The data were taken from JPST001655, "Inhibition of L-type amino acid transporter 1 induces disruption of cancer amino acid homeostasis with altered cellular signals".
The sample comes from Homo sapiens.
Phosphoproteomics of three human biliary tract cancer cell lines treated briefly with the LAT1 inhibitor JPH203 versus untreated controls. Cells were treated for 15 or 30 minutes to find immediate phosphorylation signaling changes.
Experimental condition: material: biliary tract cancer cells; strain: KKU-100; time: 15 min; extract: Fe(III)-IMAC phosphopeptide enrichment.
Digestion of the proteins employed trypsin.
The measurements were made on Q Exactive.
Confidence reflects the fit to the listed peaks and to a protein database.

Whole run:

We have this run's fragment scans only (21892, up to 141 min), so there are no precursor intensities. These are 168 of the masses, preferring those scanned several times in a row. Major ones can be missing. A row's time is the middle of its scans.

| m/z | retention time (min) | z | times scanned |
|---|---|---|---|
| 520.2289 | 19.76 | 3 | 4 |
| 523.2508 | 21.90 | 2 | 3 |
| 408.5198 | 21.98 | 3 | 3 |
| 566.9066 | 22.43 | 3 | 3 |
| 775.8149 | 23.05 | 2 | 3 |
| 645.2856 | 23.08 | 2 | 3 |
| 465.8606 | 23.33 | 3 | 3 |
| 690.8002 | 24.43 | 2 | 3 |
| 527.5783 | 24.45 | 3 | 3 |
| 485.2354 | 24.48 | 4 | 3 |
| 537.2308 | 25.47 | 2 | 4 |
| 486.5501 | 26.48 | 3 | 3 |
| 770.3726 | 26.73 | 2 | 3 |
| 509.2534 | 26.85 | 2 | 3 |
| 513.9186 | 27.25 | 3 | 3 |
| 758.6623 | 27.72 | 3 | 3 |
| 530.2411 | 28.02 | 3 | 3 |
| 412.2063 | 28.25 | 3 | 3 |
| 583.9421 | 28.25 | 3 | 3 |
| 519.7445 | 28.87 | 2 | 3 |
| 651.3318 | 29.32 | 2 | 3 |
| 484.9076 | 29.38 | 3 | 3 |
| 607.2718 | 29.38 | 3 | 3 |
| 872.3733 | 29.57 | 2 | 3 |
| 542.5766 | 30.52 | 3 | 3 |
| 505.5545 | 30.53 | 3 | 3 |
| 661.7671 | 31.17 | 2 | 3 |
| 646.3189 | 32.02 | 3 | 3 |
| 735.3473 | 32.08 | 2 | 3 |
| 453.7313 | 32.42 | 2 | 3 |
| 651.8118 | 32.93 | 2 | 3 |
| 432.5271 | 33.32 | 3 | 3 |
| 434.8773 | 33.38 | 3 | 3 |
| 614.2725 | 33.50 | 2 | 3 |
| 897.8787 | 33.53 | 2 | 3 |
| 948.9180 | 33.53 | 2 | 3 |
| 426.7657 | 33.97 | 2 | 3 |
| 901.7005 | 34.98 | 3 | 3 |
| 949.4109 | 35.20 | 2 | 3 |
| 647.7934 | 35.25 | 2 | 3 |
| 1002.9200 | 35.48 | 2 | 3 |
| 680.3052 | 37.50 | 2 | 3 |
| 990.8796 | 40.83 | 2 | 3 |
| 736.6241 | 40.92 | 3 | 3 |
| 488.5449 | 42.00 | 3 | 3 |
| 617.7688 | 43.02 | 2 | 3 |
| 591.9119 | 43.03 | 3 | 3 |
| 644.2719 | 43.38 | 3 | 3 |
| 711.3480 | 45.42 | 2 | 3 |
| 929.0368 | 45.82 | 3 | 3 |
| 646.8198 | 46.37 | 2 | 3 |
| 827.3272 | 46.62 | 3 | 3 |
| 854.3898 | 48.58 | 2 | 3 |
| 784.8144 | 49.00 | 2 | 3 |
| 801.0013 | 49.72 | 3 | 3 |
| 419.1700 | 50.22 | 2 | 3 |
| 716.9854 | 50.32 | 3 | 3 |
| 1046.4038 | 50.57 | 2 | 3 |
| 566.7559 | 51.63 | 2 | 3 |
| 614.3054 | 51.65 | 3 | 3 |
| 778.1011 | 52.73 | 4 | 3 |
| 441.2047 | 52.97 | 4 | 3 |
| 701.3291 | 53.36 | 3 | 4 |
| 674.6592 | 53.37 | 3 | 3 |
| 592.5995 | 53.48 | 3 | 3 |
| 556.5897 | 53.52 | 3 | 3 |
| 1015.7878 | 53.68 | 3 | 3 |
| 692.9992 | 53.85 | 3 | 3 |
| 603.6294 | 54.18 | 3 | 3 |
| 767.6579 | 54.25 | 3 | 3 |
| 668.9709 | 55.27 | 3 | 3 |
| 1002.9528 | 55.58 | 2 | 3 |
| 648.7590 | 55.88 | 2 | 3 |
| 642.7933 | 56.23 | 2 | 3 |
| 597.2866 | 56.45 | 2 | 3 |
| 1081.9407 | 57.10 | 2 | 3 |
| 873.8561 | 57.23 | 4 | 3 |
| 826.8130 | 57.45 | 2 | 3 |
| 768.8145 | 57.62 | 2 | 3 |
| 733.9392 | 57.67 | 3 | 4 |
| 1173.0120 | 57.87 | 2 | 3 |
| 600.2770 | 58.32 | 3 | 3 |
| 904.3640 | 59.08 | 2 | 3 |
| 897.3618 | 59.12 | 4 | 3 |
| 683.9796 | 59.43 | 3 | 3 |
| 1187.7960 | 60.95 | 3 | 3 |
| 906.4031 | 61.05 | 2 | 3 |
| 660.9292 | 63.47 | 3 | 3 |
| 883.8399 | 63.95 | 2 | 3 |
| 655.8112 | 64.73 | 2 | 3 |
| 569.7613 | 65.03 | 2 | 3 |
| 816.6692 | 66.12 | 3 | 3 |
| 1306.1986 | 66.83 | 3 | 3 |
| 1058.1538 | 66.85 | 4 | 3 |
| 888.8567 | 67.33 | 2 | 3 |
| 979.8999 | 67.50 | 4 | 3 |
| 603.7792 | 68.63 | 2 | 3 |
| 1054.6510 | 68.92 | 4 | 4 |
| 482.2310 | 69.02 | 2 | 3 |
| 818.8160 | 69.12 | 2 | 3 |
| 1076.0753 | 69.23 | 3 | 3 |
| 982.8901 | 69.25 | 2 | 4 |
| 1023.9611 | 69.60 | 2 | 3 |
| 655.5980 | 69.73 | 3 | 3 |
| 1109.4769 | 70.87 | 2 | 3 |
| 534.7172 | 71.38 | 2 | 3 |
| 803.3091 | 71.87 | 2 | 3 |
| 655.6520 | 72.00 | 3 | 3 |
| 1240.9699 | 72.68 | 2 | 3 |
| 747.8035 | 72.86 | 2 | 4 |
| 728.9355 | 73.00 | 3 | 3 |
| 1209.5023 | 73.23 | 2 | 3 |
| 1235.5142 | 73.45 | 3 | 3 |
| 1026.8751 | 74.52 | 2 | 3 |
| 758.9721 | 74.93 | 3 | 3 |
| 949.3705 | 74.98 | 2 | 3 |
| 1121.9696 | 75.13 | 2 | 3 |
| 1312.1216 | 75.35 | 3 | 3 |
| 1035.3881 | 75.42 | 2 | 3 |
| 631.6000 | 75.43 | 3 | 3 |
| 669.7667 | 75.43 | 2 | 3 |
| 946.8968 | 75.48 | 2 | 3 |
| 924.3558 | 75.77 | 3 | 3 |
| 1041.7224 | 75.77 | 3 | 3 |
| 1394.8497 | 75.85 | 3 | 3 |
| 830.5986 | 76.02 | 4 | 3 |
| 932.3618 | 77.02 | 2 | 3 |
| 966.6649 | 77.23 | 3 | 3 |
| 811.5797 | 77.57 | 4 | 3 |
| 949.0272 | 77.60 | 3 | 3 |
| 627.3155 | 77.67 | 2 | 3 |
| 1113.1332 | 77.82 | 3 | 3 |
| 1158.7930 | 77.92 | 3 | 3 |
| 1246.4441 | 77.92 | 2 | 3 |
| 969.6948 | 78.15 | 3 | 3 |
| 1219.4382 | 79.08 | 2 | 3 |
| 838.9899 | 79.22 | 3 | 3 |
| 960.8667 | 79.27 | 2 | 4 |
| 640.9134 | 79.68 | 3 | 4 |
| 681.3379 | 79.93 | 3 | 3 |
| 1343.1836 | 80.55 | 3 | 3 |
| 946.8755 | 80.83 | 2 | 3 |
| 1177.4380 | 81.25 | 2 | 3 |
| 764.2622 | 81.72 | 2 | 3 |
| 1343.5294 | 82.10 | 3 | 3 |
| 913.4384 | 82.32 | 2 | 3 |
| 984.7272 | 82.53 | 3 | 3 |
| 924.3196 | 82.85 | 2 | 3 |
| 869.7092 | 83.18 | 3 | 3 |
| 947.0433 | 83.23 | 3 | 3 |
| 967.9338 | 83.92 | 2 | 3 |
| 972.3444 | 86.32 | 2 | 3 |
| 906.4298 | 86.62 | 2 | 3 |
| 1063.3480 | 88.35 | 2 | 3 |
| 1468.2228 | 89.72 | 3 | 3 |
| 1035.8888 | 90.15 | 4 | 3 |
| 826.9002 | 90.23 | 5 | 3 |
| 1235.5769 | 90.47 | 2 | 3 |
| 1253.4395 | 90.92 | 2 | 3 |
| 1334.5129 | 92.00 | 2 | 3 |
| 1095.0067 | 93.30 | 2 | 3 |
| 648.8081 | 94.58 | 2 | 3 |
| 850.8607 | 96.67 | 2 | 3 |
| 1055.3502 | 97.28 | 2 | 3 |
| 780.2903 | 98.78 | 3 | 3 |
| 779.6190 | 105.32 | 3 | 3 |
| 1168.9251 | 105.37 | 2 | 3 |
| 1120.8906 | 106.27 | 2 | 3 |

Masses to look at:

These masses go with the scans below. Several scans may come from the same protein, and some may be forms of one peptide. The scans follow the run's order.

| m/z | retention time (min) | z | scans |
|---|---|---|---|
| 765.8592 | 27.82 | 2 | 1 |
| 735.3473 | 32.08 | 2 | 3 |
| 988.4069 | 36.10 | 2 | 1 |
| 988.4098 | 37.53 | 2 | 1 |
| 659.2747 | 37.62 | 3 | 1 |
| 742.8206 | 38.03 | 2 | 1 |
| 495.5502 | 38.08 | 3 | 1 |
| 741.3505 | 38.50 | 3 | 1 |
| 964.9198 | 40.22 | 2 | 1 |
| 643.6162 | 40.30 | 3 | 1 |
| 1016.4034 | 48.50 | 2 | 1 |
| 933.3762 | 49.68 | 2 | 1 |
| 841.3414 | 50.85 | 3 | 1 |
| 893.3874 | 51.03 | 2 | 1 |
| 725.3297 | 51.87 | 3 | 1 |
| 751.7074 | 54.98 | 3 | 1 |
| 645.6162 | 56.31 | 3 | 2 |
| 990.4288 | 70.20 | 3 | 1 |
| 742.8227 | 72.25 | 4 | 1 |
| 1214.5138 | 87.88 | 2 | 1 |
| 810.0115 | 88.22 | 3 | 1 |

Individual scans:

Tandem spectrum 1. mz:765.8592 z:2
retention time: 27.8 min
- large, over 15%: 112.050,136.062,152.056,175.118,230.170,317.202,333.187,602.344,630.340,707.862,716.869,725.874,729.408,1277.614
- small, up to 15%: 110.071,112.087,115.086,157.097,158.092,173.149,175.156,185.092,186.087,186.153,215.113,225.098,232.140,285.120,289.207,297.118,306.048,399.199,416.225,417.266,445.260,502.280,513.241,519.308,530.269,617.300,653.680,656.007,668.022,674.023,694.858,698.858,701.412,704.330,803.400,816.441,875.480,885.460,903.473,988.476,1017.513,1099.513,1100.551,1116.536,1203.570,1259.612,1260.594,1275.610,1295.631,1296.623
Shortlist: unassigned

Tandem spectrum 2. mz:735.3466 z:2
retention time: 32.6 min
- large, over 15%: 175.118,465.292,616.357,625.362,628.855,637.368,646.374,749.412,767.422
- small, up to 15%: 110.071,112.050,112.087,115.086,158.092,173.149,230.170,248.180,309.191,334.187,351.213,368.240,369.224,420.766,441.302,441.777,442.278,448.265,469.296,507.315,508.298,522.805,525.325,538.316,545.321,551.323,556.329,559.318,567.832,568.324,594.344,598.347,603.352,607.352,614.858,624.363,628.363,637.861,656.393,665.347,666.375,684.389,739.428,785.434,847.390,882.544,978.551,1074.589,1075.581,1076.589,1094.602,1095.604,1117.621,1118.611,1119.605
Shortlist: no reliable match

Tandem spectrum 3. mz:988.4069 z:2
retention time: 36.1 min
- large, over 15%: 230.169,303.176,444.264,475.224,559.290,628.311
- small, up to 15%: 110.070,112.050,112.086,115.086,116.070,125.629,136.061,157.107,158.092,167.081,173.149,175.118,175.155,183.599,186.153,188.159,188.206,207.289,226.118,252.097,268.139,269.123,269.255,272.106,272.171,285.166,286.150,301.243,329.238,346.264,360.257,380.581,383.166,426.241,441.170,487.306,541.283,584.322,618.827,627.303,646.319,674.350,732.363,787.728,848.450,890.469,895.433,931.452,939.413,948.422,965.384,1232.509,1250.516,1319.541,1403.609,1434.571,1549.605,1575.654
Shortlist:
* [TMT6plex]-VDDS[Phospho]PSTSGGSSDGDQR: 70%
* [TMT6plex]-VDDSPS[Phospho]TSGGSSDGDQR: 5%
* [TMT6plex]-VDDSPST[Phospho]SGGSSDGDQR: 5%
* anything else: 20%
These differ only in where the modification sits.
From: Ubiquitin-conjugating enzyme E2 E2 (UBE2E2, Q96LR5)
Fragment matches (first sequence): y(2) 303.18 | tag ion 230.17 | b(3) 559.29 | b(4)-H3PO4 628.31 | y(4) 475.22 | b(2) 444.26 | y(13) 1250.52 | a(1) 301.24 | y(1) 175.12 | precursor-H3PO4²⁺ 939.41 | b(1) 329.24 | y(2)-NH3 286.15 | y(2)-H2O 285.17 | y(14)-H3PO4 1319.54 | y(1)-NH3 158.09 | y(15)-H3PO4 1434.57 | y(10) 965.38 | y(13)-H2O 1232.51 | b(15)-H3PO4 1575.65 | R-NH3 immonium 112.09 | b(13)-H3PO4 1403.61 | y(1)-H2O 157.11 | b(3)-H2O 541.28 | y(16)-H3PO4 1549.61

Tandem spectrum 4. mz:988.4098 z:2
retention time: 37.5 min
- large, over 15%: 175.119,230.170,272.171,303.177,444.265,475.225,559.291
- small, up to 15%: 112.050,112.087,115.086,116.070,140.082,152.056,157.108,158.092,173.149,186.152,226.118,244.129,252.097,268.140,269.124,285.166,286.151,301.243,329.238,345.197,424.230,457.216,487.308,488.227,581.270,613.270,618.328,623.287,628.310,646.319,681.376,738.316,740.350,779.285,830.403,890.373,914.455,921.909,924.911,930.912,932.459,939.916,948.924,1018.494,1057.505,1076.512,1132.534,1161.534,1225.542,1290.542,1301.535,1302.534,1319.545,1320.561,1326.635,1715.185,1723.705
Shortlist:
* [TMT6plex]-VDDSPSTSGGSS[Phospho]DGDQR: 45%
* [TMT6plex]-VDDSPSTSGGS[Phospho]SDGDQR: 45%
These differ only in where the modification sits.
From: Ubiquitin-conjugating enzyme E2 E2 (UBE2E2, Q96LR5)
Fragment matches (first sequence): y(2) 303.18 | b(3) 559.29 | tag ion 230.17 | y(1) 175.12 | y(4) 475.23 | b(2) 444.27 | a(1) 301.24 | y(2)-NH3 286.15 | b(1) 329.24 | b(4) 646.32 | R-NH3 immonium 112.09 | y(1)-NH3 158.09 | y(2)-H2O 285.17 | b(6) 830.40 | y(1)-H2O 157.11 | b(10) 1132.53 | b(9)-H2O 1057.51 | y(14)-H3PO4 1319.55 | a(4) 618.33 | y(4)-H2O 457.22 | b(4)-H2O 628.31 | b(8) 1018.49

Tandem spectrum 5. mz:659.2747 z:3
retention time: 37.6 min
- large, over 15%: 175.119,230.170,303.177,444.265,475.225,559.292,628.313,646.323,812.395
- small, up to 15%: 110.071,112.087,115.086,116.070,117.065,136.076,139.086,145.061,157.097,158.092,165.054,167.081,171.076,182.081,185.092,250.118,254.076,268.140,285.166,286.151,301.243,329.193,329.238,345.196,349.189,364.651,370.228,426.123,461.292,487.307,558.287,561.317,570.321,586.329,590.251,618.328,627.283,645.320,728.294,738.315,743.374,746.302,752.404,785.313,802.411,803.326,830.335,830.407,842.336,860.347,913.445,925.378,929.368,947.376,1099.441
Shortlist:
* [TMT6plex]-VDDSPSTSGGSS[Phospho]DGDQR: 55%
* [TMT6plex]-VDDSPSTSGGS[Phospho]SDGDQR: 40%
These differ only in where the modification sits.
From: Ubiquitin-conjugating enzyme E2 E2 (UBE2E2, Q96LR5)
Fragment matches (first sequence): b(3) 559.29 | b(4) 646.32 | y(2) 303.18 | b(4)-H2O 628.31 | y(4) 475.23 | tag ion 230.17 | y(1) 175.12 | b(2) 444.27 | b(6)-H2O 812.40 | y(9)-H3PO4 860.35 | a(4) 618.33 | b(1) 329.24 | y(2)-NH3 286.15 | b(6) 830.41 | SP-H2O internal 167.08 | y(10)-H3PO4 947.38 | y(5) 590.25 | a(1) 301.24 | a(6) 802.41 | SG internal 145.06 | y(8)-H3PO4 803.33 | b(7)-H2O 913.45 | y(1)-NH3 158.09 | R-NH3 immonium 112.09 | SP-CO internal 157.10 | y(2)-H2O 285.17 | SG-CO internal 117.07 | SP internal 185.09 | y(7)-H3PO4 746.30 | b(5) 743.37

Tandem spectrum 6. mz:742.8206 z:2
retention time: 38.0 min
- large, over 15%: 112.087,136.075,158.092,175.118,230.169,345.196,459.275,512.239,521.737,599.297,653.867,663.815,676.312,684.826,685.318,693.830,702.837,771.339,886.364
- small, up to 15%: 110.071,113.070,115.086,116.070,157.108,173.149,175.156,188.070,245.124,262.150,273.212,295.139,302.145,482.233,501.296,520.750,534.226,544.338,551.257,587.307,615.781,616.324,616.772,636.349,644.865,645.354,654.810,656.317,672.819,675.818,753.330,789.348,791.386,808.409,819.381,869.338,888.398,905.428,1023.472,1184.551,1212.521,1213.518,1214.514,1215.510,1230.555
Shortlist:
* [TMT6plex]-DRDGYS[Phospho]YGSR: 99%
From: Serine/arginine-rich splicing factor 6 (SRSF6, Q13247)
Fragment matches: precursor-H3PO4²⁺ 693.83 | y(1) 175.12 | y(7)-H3PO4 771.34 | tag ion 230.17 | y(9)-H3PO4²⁺ 521.74 | b(1) 345.20 | Y immonium 136.08 | y(1)-NH3 158.09 | R-NH3 immonium 112.09 | y(8)-H3PO4 886.36 | b(3)-NH3 599.30 | y(4) 482.23 | b(3) 616.32 | b(4)-NH3 656.32 | b(2) 501.30 | b(5)-NH3 819.38 | y(5)-H3PO4 551.26 | y(2)-NH3 245.12 | y(1)-H2O 157.11 | y(3)-NH3 302.15 | b(6)-H3PO4 905.43 | y(2) 262.15

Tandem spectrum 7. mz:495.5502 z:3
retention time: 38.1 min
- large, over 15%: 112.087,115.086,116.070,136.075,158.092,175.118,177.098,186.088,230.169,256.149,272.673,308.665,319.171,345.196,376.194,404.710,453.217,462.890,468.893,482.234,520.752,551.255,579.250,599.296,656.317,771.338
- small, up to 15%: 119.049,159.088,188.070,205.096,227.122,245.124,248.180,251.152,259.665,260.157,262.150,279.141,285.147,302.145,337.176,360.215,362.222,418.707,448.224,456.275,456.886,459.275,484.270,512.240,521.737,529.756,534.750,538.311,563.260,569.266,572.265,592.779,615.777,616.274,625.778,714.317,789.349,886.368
The same neutral mass as scan 6, in a different charge state and at about the same time. Shared peaks include that scan's b(1), y(1), y(2) and y(4).
Shortlist:
* [TMT6plex]-DRDGYS[Phospho]YGSR: 99%
From: Serine/arginine-rich splicing factor 6 (SRSF6, Q13247)
Fragment matches: Y immonium 136.08 | y(1) 175.12 | precursor-H3PO4³⁺ 462.89 | b(4)-NH3 656.32 | y(3) 319.17 | y(1)-NH3 158.09 | b(3)²⁺ 308.67 | R-NH3 immonium 112.09 | b(3)-NH3 599.30 | y(5)-H3PO4 551.26 | y(4) 482.23 | y(7)-H3PO4 771.34 | b(6)-H3PO4²⁺ 453.22 | b(1) 345.20 | tag ion 230.17 | b(8)-H3PO4²⁺ 563.26 | b(4)²⁺ 337.18 | b(2)²⁺ 251.15 | b(2)-NH3 484.27 | y(8)-H3PO4 886.37 | y(2)-NH3 245.12 | y(6)-H3PO4 714.32 | b(7)-H3PO4²⁺ 534.75 | y(9)-H3PO4²⁺ 521.74 | y(3)-NH3 302.15 | y(2) 262.15 | b(5)²⁺ 418.71

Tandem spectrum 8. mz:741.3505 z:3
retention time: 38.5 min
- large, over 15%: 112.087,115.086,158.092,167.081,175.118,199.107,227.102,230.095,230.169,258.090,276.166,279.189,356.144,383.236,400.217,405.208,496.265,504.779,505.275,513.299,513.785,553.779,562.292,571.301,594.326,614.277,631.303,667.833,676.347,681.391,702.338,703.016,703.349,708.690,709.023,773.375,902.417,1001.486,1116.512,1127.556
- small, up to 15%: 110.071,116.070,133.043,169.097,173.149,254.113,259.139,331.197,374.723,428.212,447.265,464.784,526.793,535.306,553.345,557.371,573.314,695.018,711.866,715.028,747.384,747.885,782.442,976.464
Shortlist:
* [TMT6plex]-GRRPS[Phospho]QDDVEAAPEETR: 99%
From: ATP-dependent DNA helicase Q4 (RECQL4, O94761)
Fragment matches: y(2) 276.17 | y(1) 175.12 | precursor-H3PO4³⁺ isotope 709.02 | b(8)-H3PO4²⁺ 562.29 | y(9) 1001.49 | y(7) 773.38 | tag ion 230.17 | y(5) 631.30 | PE internal 227.10 | PEE internal 356.14 | precursor-H3PO4³⁺ 708.69 | b(10)-H3PO4²⁺ 676.35 | b(7)-H3PO4²⁺ 504.78 | y(3) 405.21 | R-NH3 immonium 112.09 | y(10) 1116.51 | y(1)-NH3 158.09 | PE-CO internal 199.11 | y(8) 902.42 | y(5)-NH3 614.28 | b(5)-H3PO4²⁺ 383.24 | y(6) 702.34 | b(12)-H3PO4²⁺ isotope 747.89 | b(11)-H3PO4²⁺ 711.87 | b(6)-H3PO4²⁺ 447.27 | y(2)-NH3 259.14 | AP internal 169.10 | b(12)-H3PO4²⁺ 747.38

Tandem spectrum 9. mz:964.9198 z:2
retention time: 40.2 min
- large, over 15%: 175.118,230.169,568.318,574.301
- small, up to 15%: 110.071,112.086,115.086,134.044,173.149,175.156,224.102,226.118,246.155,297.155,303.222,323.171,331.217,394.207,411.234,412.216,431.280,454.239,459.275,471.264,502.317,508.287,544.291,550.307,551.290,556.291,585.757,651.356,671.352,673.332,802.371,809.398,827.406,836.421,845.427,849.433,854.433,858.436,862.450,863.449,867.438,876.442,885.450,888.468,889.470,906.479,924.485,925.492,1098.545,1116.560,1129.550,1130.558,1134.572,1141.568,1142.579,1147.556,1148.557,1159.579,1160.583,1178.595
Shortlist:
* [TMT6plex]-TQDPSS[Phospho]PGTT[Phospho]PPQAR: 70%
* [TMT6plex]-TQDPS[Phospho]SPGTT[Phospho]PPQAR: 20%
These differ only in where the modification sits.
From: Chromatin assembly factor 1 subunit B (CHAF1B, Q13112)
Fragment matches (first sequence): y(5) 568.32 | b(3) 574.30 | tag ion 230.17 | y(1) 175.12 | b(6)-H3PO4 827.41 | b(1) 331.22 | y(5)-NH3 551.29 | b(2) 459.28 | a(1) 303.22 | PPQ internal 323.17 | b(3)-H2O 556.29 | y(4) 471.26 | PQ internal 226.12 | PPQA internal 394.21 | y(4)-NH3 454.24 | y(9)-H3PO4 906.48 | y(6)-H3PO4 651.36 | y(2) 246.16 | b(4) 671.35 | a(2) 431.28 | PQA internal 297.16 | R-NH3 immonium 112.09

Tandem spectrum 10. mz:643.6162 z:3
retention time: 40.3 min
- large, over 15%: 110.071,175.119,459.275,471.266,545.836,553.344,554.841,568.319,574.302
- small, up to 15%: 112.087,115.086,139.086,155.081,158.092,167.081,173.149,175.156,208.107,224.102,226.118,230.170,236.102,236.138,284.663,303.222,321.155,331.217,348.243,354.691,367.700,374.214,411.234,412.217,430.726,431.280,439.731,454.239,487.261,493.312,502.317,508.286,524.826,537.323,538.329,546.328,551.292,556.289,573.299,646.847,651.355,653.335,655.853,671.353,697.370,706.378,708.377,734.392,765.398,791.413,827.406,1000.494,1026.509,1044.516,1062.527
Shortlist:
* [TMT6plex]-TQDPSS[Phospho]PGTT[Phospho]PPQAR: 70%
* [TMT6plex]-TQDPS[Phospho]SPGTT[Phospho]PPQAR: 15%
* [TMT6plex]-TQDPSSPGT[Phospho]T[Phospho]PPQAR: 5%
These differ only in where the modification sits.
From: Chromatin assembly factor 1 subunit B (CHAF1B, Q13112)
Fragment matches (first sequence): b(3) 574.30 | y(5) 568.32 | y(4) 471.27 | y(1) 175.12 | b(2) 459.28 | y(6)-H3PO4 651.36 | tag ion 230.17 | b(1) 331.22 | y(5)-NH3 551.29 | b(4) 671.35 | b(6)-H3PO4 827.41 | y(4)²⁺ 236.14 | y(5)²⁺ 284.66 | y(4)-NH3 454.24 | y(1)-NH3 158.09 | PQ internal 226.12 | R-NH3 immonium 112.09 | PG internal 155.08 | b(3)-H2O 556.29 | a(1) 303.22 | a(2) 431.28 | y(3) 374.21

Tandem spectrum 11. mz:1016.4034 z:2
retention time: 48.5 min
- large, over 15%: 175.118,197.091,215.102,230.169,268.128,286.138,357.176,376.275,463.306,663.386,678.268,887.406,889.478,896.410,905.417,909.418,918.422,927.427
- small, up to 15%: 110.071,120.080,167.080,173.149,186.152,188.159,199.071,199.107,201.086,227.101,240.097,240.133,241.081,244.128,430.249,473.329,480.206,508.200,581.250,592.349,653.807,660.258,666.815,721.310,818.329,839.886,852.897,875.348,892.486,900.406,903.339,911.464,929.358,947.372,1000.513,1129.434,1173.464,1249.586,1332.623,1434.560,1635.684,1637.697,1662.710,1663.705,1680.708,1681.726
Shortlist:
* [TMT6plex]-AEC[Carbamidomethyl]S[Phospho]QC[Carbamidomethyl]S[Phospho]NNESK[TMT6plex]: 25%
* anything else: 75%
From: MORC family CW-type zinc finger protein 3 (MORC3, Q14149), if the peptide is right
Fragment matches: tag ion 230.17 | y(2) 463.31 | y(1) 376.28 | y(3) 592.35 | b(2) 430.25 | y(7)-H2O 1129.43

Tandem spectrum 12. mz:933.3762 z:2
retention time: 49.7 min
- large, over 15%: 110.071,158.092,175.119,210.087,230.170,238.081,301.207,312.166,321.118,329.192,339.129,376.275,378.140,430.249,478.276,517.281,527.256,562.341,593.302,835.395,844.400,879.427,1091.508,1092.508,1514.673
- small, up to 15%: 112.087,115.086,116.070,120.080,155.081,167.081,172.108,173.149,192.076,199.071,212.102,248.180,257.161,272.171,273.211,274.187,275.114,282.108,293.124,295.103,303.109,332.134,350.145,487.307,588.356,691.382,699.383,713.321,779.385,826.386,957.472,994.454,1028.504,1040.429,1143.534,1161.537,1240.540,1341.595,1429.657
Shortlist:
* [TMT6plex]-AESIS[Phospho]EEADS[Phospho]EPGR: 98%
From: Bromodomain and WD repeat-containing protein 1 (BRWD1, Q9NSI6)
Fragment matches: y(1) 175.12 | tag ion 230.17 | y(3) 329.19 | b(2) 430.25 | y(5)-H3PO4 527.26 | b(3) 517.28 | y(3)-NH3 312.17 | y(1)-NH3 158.09 | b(1) 301.21 | y(7)-H3PO4 713.32 | a(1) 273.21 | b(9)-H3PO4 1143.53 | b(7)-H3PO4 957.47 | R-NH3 immonium 112.09 | b(5)-H3PO4 699.38 | b(8)-H3PO4 1028.50

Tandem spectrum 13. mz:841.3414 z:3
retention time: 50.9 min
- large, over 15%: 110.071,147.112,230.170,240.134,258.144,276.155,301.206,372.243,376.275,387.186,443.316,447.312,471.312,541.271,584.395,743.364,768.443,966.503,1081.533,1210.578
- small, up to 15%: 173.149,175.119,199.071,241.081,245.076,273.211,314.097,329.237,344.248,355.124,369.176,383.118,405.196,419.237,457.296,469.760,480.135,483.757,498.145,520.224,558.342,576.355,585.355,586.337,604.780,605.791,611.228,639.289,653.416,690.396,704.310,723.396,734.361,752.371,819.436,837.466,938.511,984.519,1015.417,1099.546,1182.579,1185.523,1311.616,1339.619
Shortlist: unassigned

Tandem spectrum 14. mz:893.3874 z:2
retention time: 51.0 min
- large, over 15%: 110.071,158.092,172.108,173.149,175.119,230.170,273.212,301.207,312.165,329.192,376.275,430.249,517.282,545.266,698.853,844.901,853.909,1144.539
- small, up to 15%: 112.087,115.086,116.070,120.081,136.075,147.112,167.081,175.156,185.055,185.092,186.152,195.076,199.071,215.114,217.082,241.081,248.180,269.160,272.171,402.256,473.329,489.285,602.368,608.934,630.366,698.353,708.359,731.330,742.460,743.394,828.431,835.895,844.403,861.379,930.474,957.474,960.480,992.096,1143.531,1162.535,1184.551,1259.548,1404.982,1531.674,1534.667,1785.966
Against scan 12, this peptide measures about 79.98 Da lighter. Shared peaks include scan 12's b(1), b(2), b(3), y(1) and y(3).
Shortlist:
* [TMT6plex]-AESIS[Phospho]EEADSEPGR: 99%
From: Bromodomain and WD repeat-containing protein 1 (BRWD1, Q9NSI6)
Fragment matches: y(3) 329.19 | tag ion 230.17 | y(1) 175.12 | y(5) 545.27 | y(3)-NH3 312.17 | b(2) 430.25 | b(1) 301.21 | b(3) 517.28 | y(1)-NH3 158.09 | a(1) 273.21 | b(9)-H3PO4 isotope 1144.54 | R-NH3 immonium 112.09 | b(7)-H3PO4 957.47 | b(9)-H3PO4 1143.53 | b(6)-H3PO4 828.43 | ES-H2O internal 199.07 | y(7) 731.33 | a(2) 402.26 | a(4) 602.37 | y(2)-NH3 215.11 | a(3) 489.29 | b(4) 630.37 | precursor-H3PO4²⁺ 844.40 | ES internal 217.08

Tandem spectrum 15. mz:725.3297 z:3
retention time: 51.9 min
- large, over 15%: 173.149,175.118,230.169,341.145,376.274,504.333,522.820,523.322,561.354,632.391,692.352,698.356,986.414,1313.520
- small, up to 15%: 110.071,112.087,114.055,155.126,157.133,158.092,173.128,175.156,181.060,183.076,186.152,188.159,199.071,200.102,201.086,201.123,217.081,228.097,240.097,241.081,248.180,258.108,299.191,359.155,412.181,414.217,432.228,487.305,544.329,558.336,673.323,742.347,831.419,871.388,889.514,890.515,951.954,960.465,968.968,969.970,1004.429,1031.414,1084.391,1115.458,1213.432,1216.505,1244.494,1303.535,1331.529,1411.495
Shortlist:
* [Acetyl]-ASGTASRS[Phospho]EDEESLAGQK[TMT6plex]: 90%
* [Acetyl]-ASGTAS[Phospho]RSEDEESLAGQK[TMT6plex]: 5%
These differ only in where the modification sits.
From: Microspherule protein 1 (MCRS1, Q96EZ8)
Fragment matches (first sequence): y(3) 561.35 | tag ion 230.17 | y(4) 632.39 | y(1) 376.27 | y(2) 504.33 | b(10)-H3PO4 986.41 | b(4)-H2O 341.15 | y(2)-NH3 487.31 | b(10) 1084.39 | b(3)-H2O 240.10 | SL-CO internal 173.13 | b(2)-H2O 183.08 | b(13)-H2O 1411.50 | b(11)-H3PO4 1115.46 | ES-H2O internal 199.07 | b(13)-H3PO4 1331.53 | b(3) 258.11 | b(9)-H3PO4 871.39 | b(7) 673.32 | b(12)-H3PO4 1244.49 | b(11) 1213.43 | b(5)-H2O 412.18 | ES internal 217.08 | y(3)-NH3 544.33 | b(1) 114.06 | b(2) 201.09 | SL internal 201.12 | b(8)-H3PO4 742.35 | b(4) 359.16 | R-NH3 immonium 112.09

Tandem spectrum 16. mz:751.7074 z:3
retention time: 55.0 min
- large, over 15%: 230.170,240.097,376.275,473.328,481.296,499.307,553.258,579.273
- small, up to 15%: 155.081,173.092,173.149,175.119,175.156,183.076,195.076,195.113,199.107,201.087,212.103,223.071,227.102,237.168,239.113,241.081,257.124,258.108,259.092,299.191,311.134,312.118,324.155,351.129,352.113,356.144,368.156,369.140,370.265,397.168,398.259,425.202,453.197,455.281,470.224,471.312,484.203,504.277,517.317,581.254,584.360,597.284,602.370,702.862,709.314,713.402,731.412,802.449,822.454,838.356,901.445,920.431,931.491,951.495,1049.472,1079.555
Shortlist: unidentified

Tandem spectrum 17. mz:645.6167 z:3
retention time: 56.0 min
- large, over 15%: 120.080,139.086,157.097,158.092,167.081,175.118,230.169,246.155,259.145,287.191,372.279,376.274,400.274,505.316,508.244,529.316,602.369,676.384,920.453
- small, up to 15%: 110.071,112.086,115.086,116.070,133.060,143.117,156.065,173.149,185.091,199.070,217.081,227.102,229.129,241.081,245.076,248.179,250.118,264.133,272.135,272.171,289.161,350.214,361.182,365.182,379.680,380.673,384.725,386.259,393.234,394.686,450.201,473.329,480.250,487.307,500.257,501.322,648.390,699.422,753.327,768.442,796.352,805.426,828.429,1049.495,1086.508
Shortlist:
* [TMT6plex]-GIEFEDESS[Phospho]DRDAR: 55%
* [TMT6plex]-GIEFEDES[Phospho]SDRDAR: 40%
These differ only in where the modification sits.
From: Soluble lamin-associated protein of 75 kDa (FAM169A, Q9Y6X4)
Fragment matches (first sequence): y(2) 246.16 | b(3) 529.32 | tag ion 230.17 | F immonium 120.08 | y(1) 175.12 | b(6) 920.45 | b(2) 400.27 | b(4) 676.38 | b(1) 287.19 | a(2) 372.28 | y(4)²⁺ 259.15 | y(1)-NH3 158.09 | a(3) 501.32 | y(3) 361.18 | b(5) 805.43 | R-NH3 immonium 112.09 | y(2)-NH3 229.13 | ED internal 245.08 | a(4) 648.39 | ES internal 217.08 | y(7)-H3PO4²⁺ 394.69 | b(7) 1049.50 | y(4)-NH3 500.26 | ES-H2O internal 199.07 | DR internal 272.14 | b(12)-H3PO4²⁺ 796.35

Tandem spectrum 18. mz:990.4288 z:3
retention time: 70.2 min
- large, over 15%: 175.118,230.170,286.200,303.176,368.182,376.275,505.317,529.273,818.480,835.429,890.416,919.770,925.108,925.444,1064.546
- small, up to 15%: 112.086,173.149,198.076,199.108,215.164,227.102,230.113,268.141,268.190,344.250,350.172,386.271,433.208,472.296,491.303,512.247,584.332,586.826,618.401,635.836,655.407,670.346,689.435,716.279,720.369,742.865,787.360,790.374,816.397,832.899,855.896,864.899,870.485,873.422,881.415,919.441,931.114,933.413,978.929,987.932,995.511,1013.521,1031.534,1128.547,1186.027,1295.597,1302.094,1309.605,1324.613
Shortlist:
* [TMT6plex]-LESTARPSES[Phospho]S[Phospho]EEFLEEEPEQR isolated at M+1: 20%
* [TMT6plex]-LESTARPS[Phospho]ES[Phospho]SEEFLEEEPEQR isolated at M+1: 15%
* [TMT6plex]-LESTARPS[Phospho]ESS[Phospho]EEFLEEEPEQR isolated at M+1: 15%
* anything else: 50%
These differ only in where the modification sits.
From: Soluble lamin-associated protein of 75 kDa (FAM169A, Q9Y6X4), if the peptide is right
Fragment matches (first sequence): tag ion 230.17 | y(4) 529.27 | y(1) 175.12 | y(2) 303.18 | R-NH3 immonium 112.09 | b(2) 472.30 | b(6)-NH3 870.49 | y(6) 787.36 | y(4)-NH3 512.25

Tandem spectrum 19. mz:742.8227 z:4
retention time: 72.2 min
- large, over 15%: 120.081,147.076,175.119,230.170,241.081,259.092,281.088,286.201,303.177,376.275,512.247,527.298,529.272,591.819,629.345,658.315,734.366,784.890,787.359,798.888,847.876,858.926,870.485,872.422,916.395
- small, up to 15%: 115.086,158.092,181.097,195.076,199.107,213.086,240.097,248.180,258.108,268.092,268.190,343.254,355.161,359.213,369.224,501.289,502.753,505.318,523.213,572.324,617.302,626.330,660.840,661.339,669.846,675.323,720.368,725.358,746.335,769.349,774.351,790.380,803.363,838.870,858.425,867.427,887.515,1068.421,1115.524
Shortlist:
* [TMT6plex]-LESTARPS[Phospho]ES[Phospho]SEEFLEEEPEQR: 75%
* [TMT6plex]-LESTARPS[Phospho]ESS[Phospho]EEFLEEEPEQR: 20%
These differ only in where the modification sits.
From: Soluble lamin-associated protein of 75 kDa (FAM169A, Q9Y6X4)
Fragment matches (first sequence): y(4) 529.27 | F immonium 120.08 | y(2) 303.18 | tag ion 230.17 | y(7) 916.40 | y(1) 175.12 | EE-H2O internal 241.08 | y(6) 787.36 | y(5) 658.32 | b(13)-H3PO4²⁺ 847.88 | b(9)-H3PO4²⁺ 591.82 | y(4)-NH3 512.25 | b(6)-NH3 870.49 | b(8)-H3PO4²⁺ 527.30 | EE internal 259.09 | PEQ internal 355.16 | y(6)-H2O 769.35 | b(6) 887.52 | EQ-H2O internal 240.10 | EQ internal 258.11 | y(1)-NH3 158.09 | b(10)-H3PO4²⁺ 675.32 | b(1) 343.25

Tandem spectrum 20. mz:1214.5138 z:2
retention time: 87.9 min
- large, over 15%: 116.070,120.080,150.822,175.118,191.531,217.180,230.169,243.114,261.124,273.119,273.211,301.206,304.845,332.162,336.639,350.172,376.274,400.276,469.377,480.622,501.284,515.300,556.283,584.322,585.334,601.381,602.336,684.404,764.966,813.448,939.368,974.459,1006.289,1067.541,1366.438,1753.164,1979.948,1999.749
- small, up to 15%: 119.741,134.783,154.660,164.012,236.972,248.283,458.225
Shortlist:
* [TMT6plex]-AVDS[Phospho]S[Phospho]S[Phospho]EEIEVEVPVVDR: 30%
* anything else: 70%
From: Soluble lamin-associated protein of 75 kDa (FAM169A, Q9Y6X4), if the peptide is right
Fragment matches: tag ion 230.17 | y(1) 175.12 | b(3) 515.30 | y(5) 585.33 | b(1) 301.21 | y(6) 684.40 | b(2) 400.28 | b(4)-H3PO4 584.32 | a(1) 273.21 | y(7) 813.45 | y(2)-NH3 273.12

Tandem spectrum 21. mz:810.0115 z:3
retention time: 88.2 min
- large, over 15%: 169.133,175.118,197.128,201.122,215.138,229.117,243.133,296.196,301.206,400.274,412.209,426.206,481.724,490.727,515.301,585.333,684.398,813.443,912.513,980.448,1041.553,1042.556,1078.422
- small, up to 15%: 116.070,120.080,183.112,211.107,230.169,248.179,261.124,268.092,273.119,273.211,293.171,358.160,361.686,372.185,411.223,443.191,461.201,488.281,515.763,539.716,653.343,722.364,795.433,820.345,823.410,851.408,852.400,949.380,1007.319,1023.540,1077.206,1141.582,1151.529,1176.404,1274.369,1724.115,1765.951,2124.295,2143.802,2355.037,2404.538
Shortlist:
* [TMT6plex]-AVDS[Phospho]S[Phospho]S[Phospho]EEIEVEVPVVDR: 95%
From: Soluble lamin-associated protein of 75 kDa (FAM169A, Q9Y6X4)
Fragment matches: y(5) 585.33 | y(1) 175.12 | VP internal 197.13 | b(3) 515.30 | y(6) 684.40 | EV internal 229.12 | y(7) 813.44 | b(2) 400.27 | y(9) isotope 1042.56 | y(8) 912.51 | b(1) 301.21 | y(9) 1041.55 | VP-CO internal 169.13 | EI internal 243.13 | VPV internal 296.20 | EI-CO internal 215.14 | EV-CO internal 201.12 | tag ion 230.17 | y(9)-H2O 1023.54 | y(7)-H2O 795.43 | y(4) 488.28 | b(8)-H3PO4 1176.40 | y(3)-NH3 372.19 | y(2)-NH3 273.12 | PVVD internal 411.22 | a(1) 273.21 | b(8) 1274.37 | EV-H2O internal 211.11 | EVE internal 358.16 | y(5)²⁺ 293.17

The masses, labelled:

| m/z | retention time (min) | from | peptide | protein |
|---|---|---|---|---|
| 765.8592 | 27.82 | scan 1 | unknown | - |
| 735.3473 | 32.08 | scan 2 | unknown | - |
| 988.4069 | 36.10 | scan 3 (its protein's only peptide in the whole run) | [TMT6plex]-VDDS[Phospho]PSTSGGSSDGDQR (site uncertain) | UBE2E2 (rests on one peptide) |
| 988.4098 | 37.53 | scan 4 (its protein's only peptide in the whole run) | [TMT6plex]-VDDSPSTSGGSS[Phospho]DGDQR (site uncertain) | UBE2E2 (rests on one peptide) |
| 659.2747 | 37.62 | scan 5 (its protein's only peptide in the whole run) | [TMT6plex]-VDDSPSTSGGSS[Phospho]DGDQR (site uncertain) | UBE2E2 (rests on one peptide) |
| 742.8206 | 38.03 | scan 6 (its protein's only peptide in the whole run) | [TMT6plex]-DRDGYS[Phospho]YGSR | SRSF6 (rests on one peptide) |
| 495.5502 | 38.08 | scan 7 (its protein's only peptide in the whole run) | [TMT6plex]-DRDGYS[Phospho]YGSR | SRSF6 (rests on one peptide) |
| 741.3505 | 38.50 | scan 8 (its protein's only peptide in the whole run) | [TMT6plex]-GRRPS[Phospho]QDDVEAAPEETR | RECQL4 (rests on one peptide) |
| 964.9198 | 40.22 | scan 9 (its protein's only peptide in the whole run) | [TMT6plex]-TQDPSS[Phospho]PGTT[Phospho]PPQAR (site uncertain) | CHAF1B (rests on one peptide) |
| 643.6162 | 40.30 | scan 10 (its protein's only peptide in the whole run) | [TMT6plex]-TQDPSS[Phospho]PGTT[Phospho]PPQAR (site uncertain) | CHAF1B (rests on one peptide) |
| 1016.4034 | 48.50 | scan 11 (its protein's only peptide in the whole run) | [TMT6plex]-AEC[Carbamidomethyl]S[Phospho]QC[Carbamidomethyl]S[Phospho]NNESK[TMT6plex] (only a guess) | MORC3, if the peptide is right (rests on one peptide) |
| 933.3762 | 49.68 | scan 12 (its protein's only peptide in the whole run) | [TMT6plex]-AESIS[Phospho]EEADS[Phospho]EPGR | BRWD1 (rests on one peptide) |
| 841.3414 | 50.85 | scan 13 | unknown | - |
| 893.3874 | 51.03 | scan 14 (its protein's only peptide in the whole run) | [TMT6plex]-AESIS[Phospho]EEADSEPGR | BRWD1 (rests on one peptide) |
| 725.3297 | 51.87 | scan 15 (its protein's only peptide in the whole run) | [Acetyl]-ASGTASRS[Phospho]EDEESLAGQK[TMT6plex] (site uncertain) | MCRS1 (rests on one peptide) |
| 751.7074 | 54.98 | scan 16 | unknown | - |
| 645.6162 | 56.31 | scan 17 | [TMT6plex]-GIEFEDESS[Phospho]DRDAR (site uncertain) | FAM169A |
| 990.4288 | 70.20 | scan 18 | [TMT6plex]-LESTARPSES[Phospho]S[Phospho]EEFLEEEPEQR isolated at M+1 (only a guess) | FAM169A, if the peptide is right |
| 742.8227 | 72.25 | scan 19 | [TMT6plex]-LESTARPS[Phospho]ES[Phospho]SEEFLEEEPEQR (site uncertain) | FAM169A |
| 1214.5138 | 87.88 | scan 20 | [TMT6plex]-AVDS[Phospho]S[Phospho]S[Phospho]EEIEVEVPVVDR (only a guess) | FAM169A, if the peptide is right |
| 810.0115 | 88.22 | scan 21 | [TMT6plex]-AVDS[Phospho]S[Phospho]S[Phospho]EEIEVEVPVVDR | FAM169A |

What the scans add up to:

- Scans 17, 19 and 21: 3 peptides of Soluble lamin-associated protein of 75 kDa (FAM169A, Q9Y6X4). These scans cover residues 369-404 and 632-649 of its 670 residues. Scans 18 and 20 may belong here too.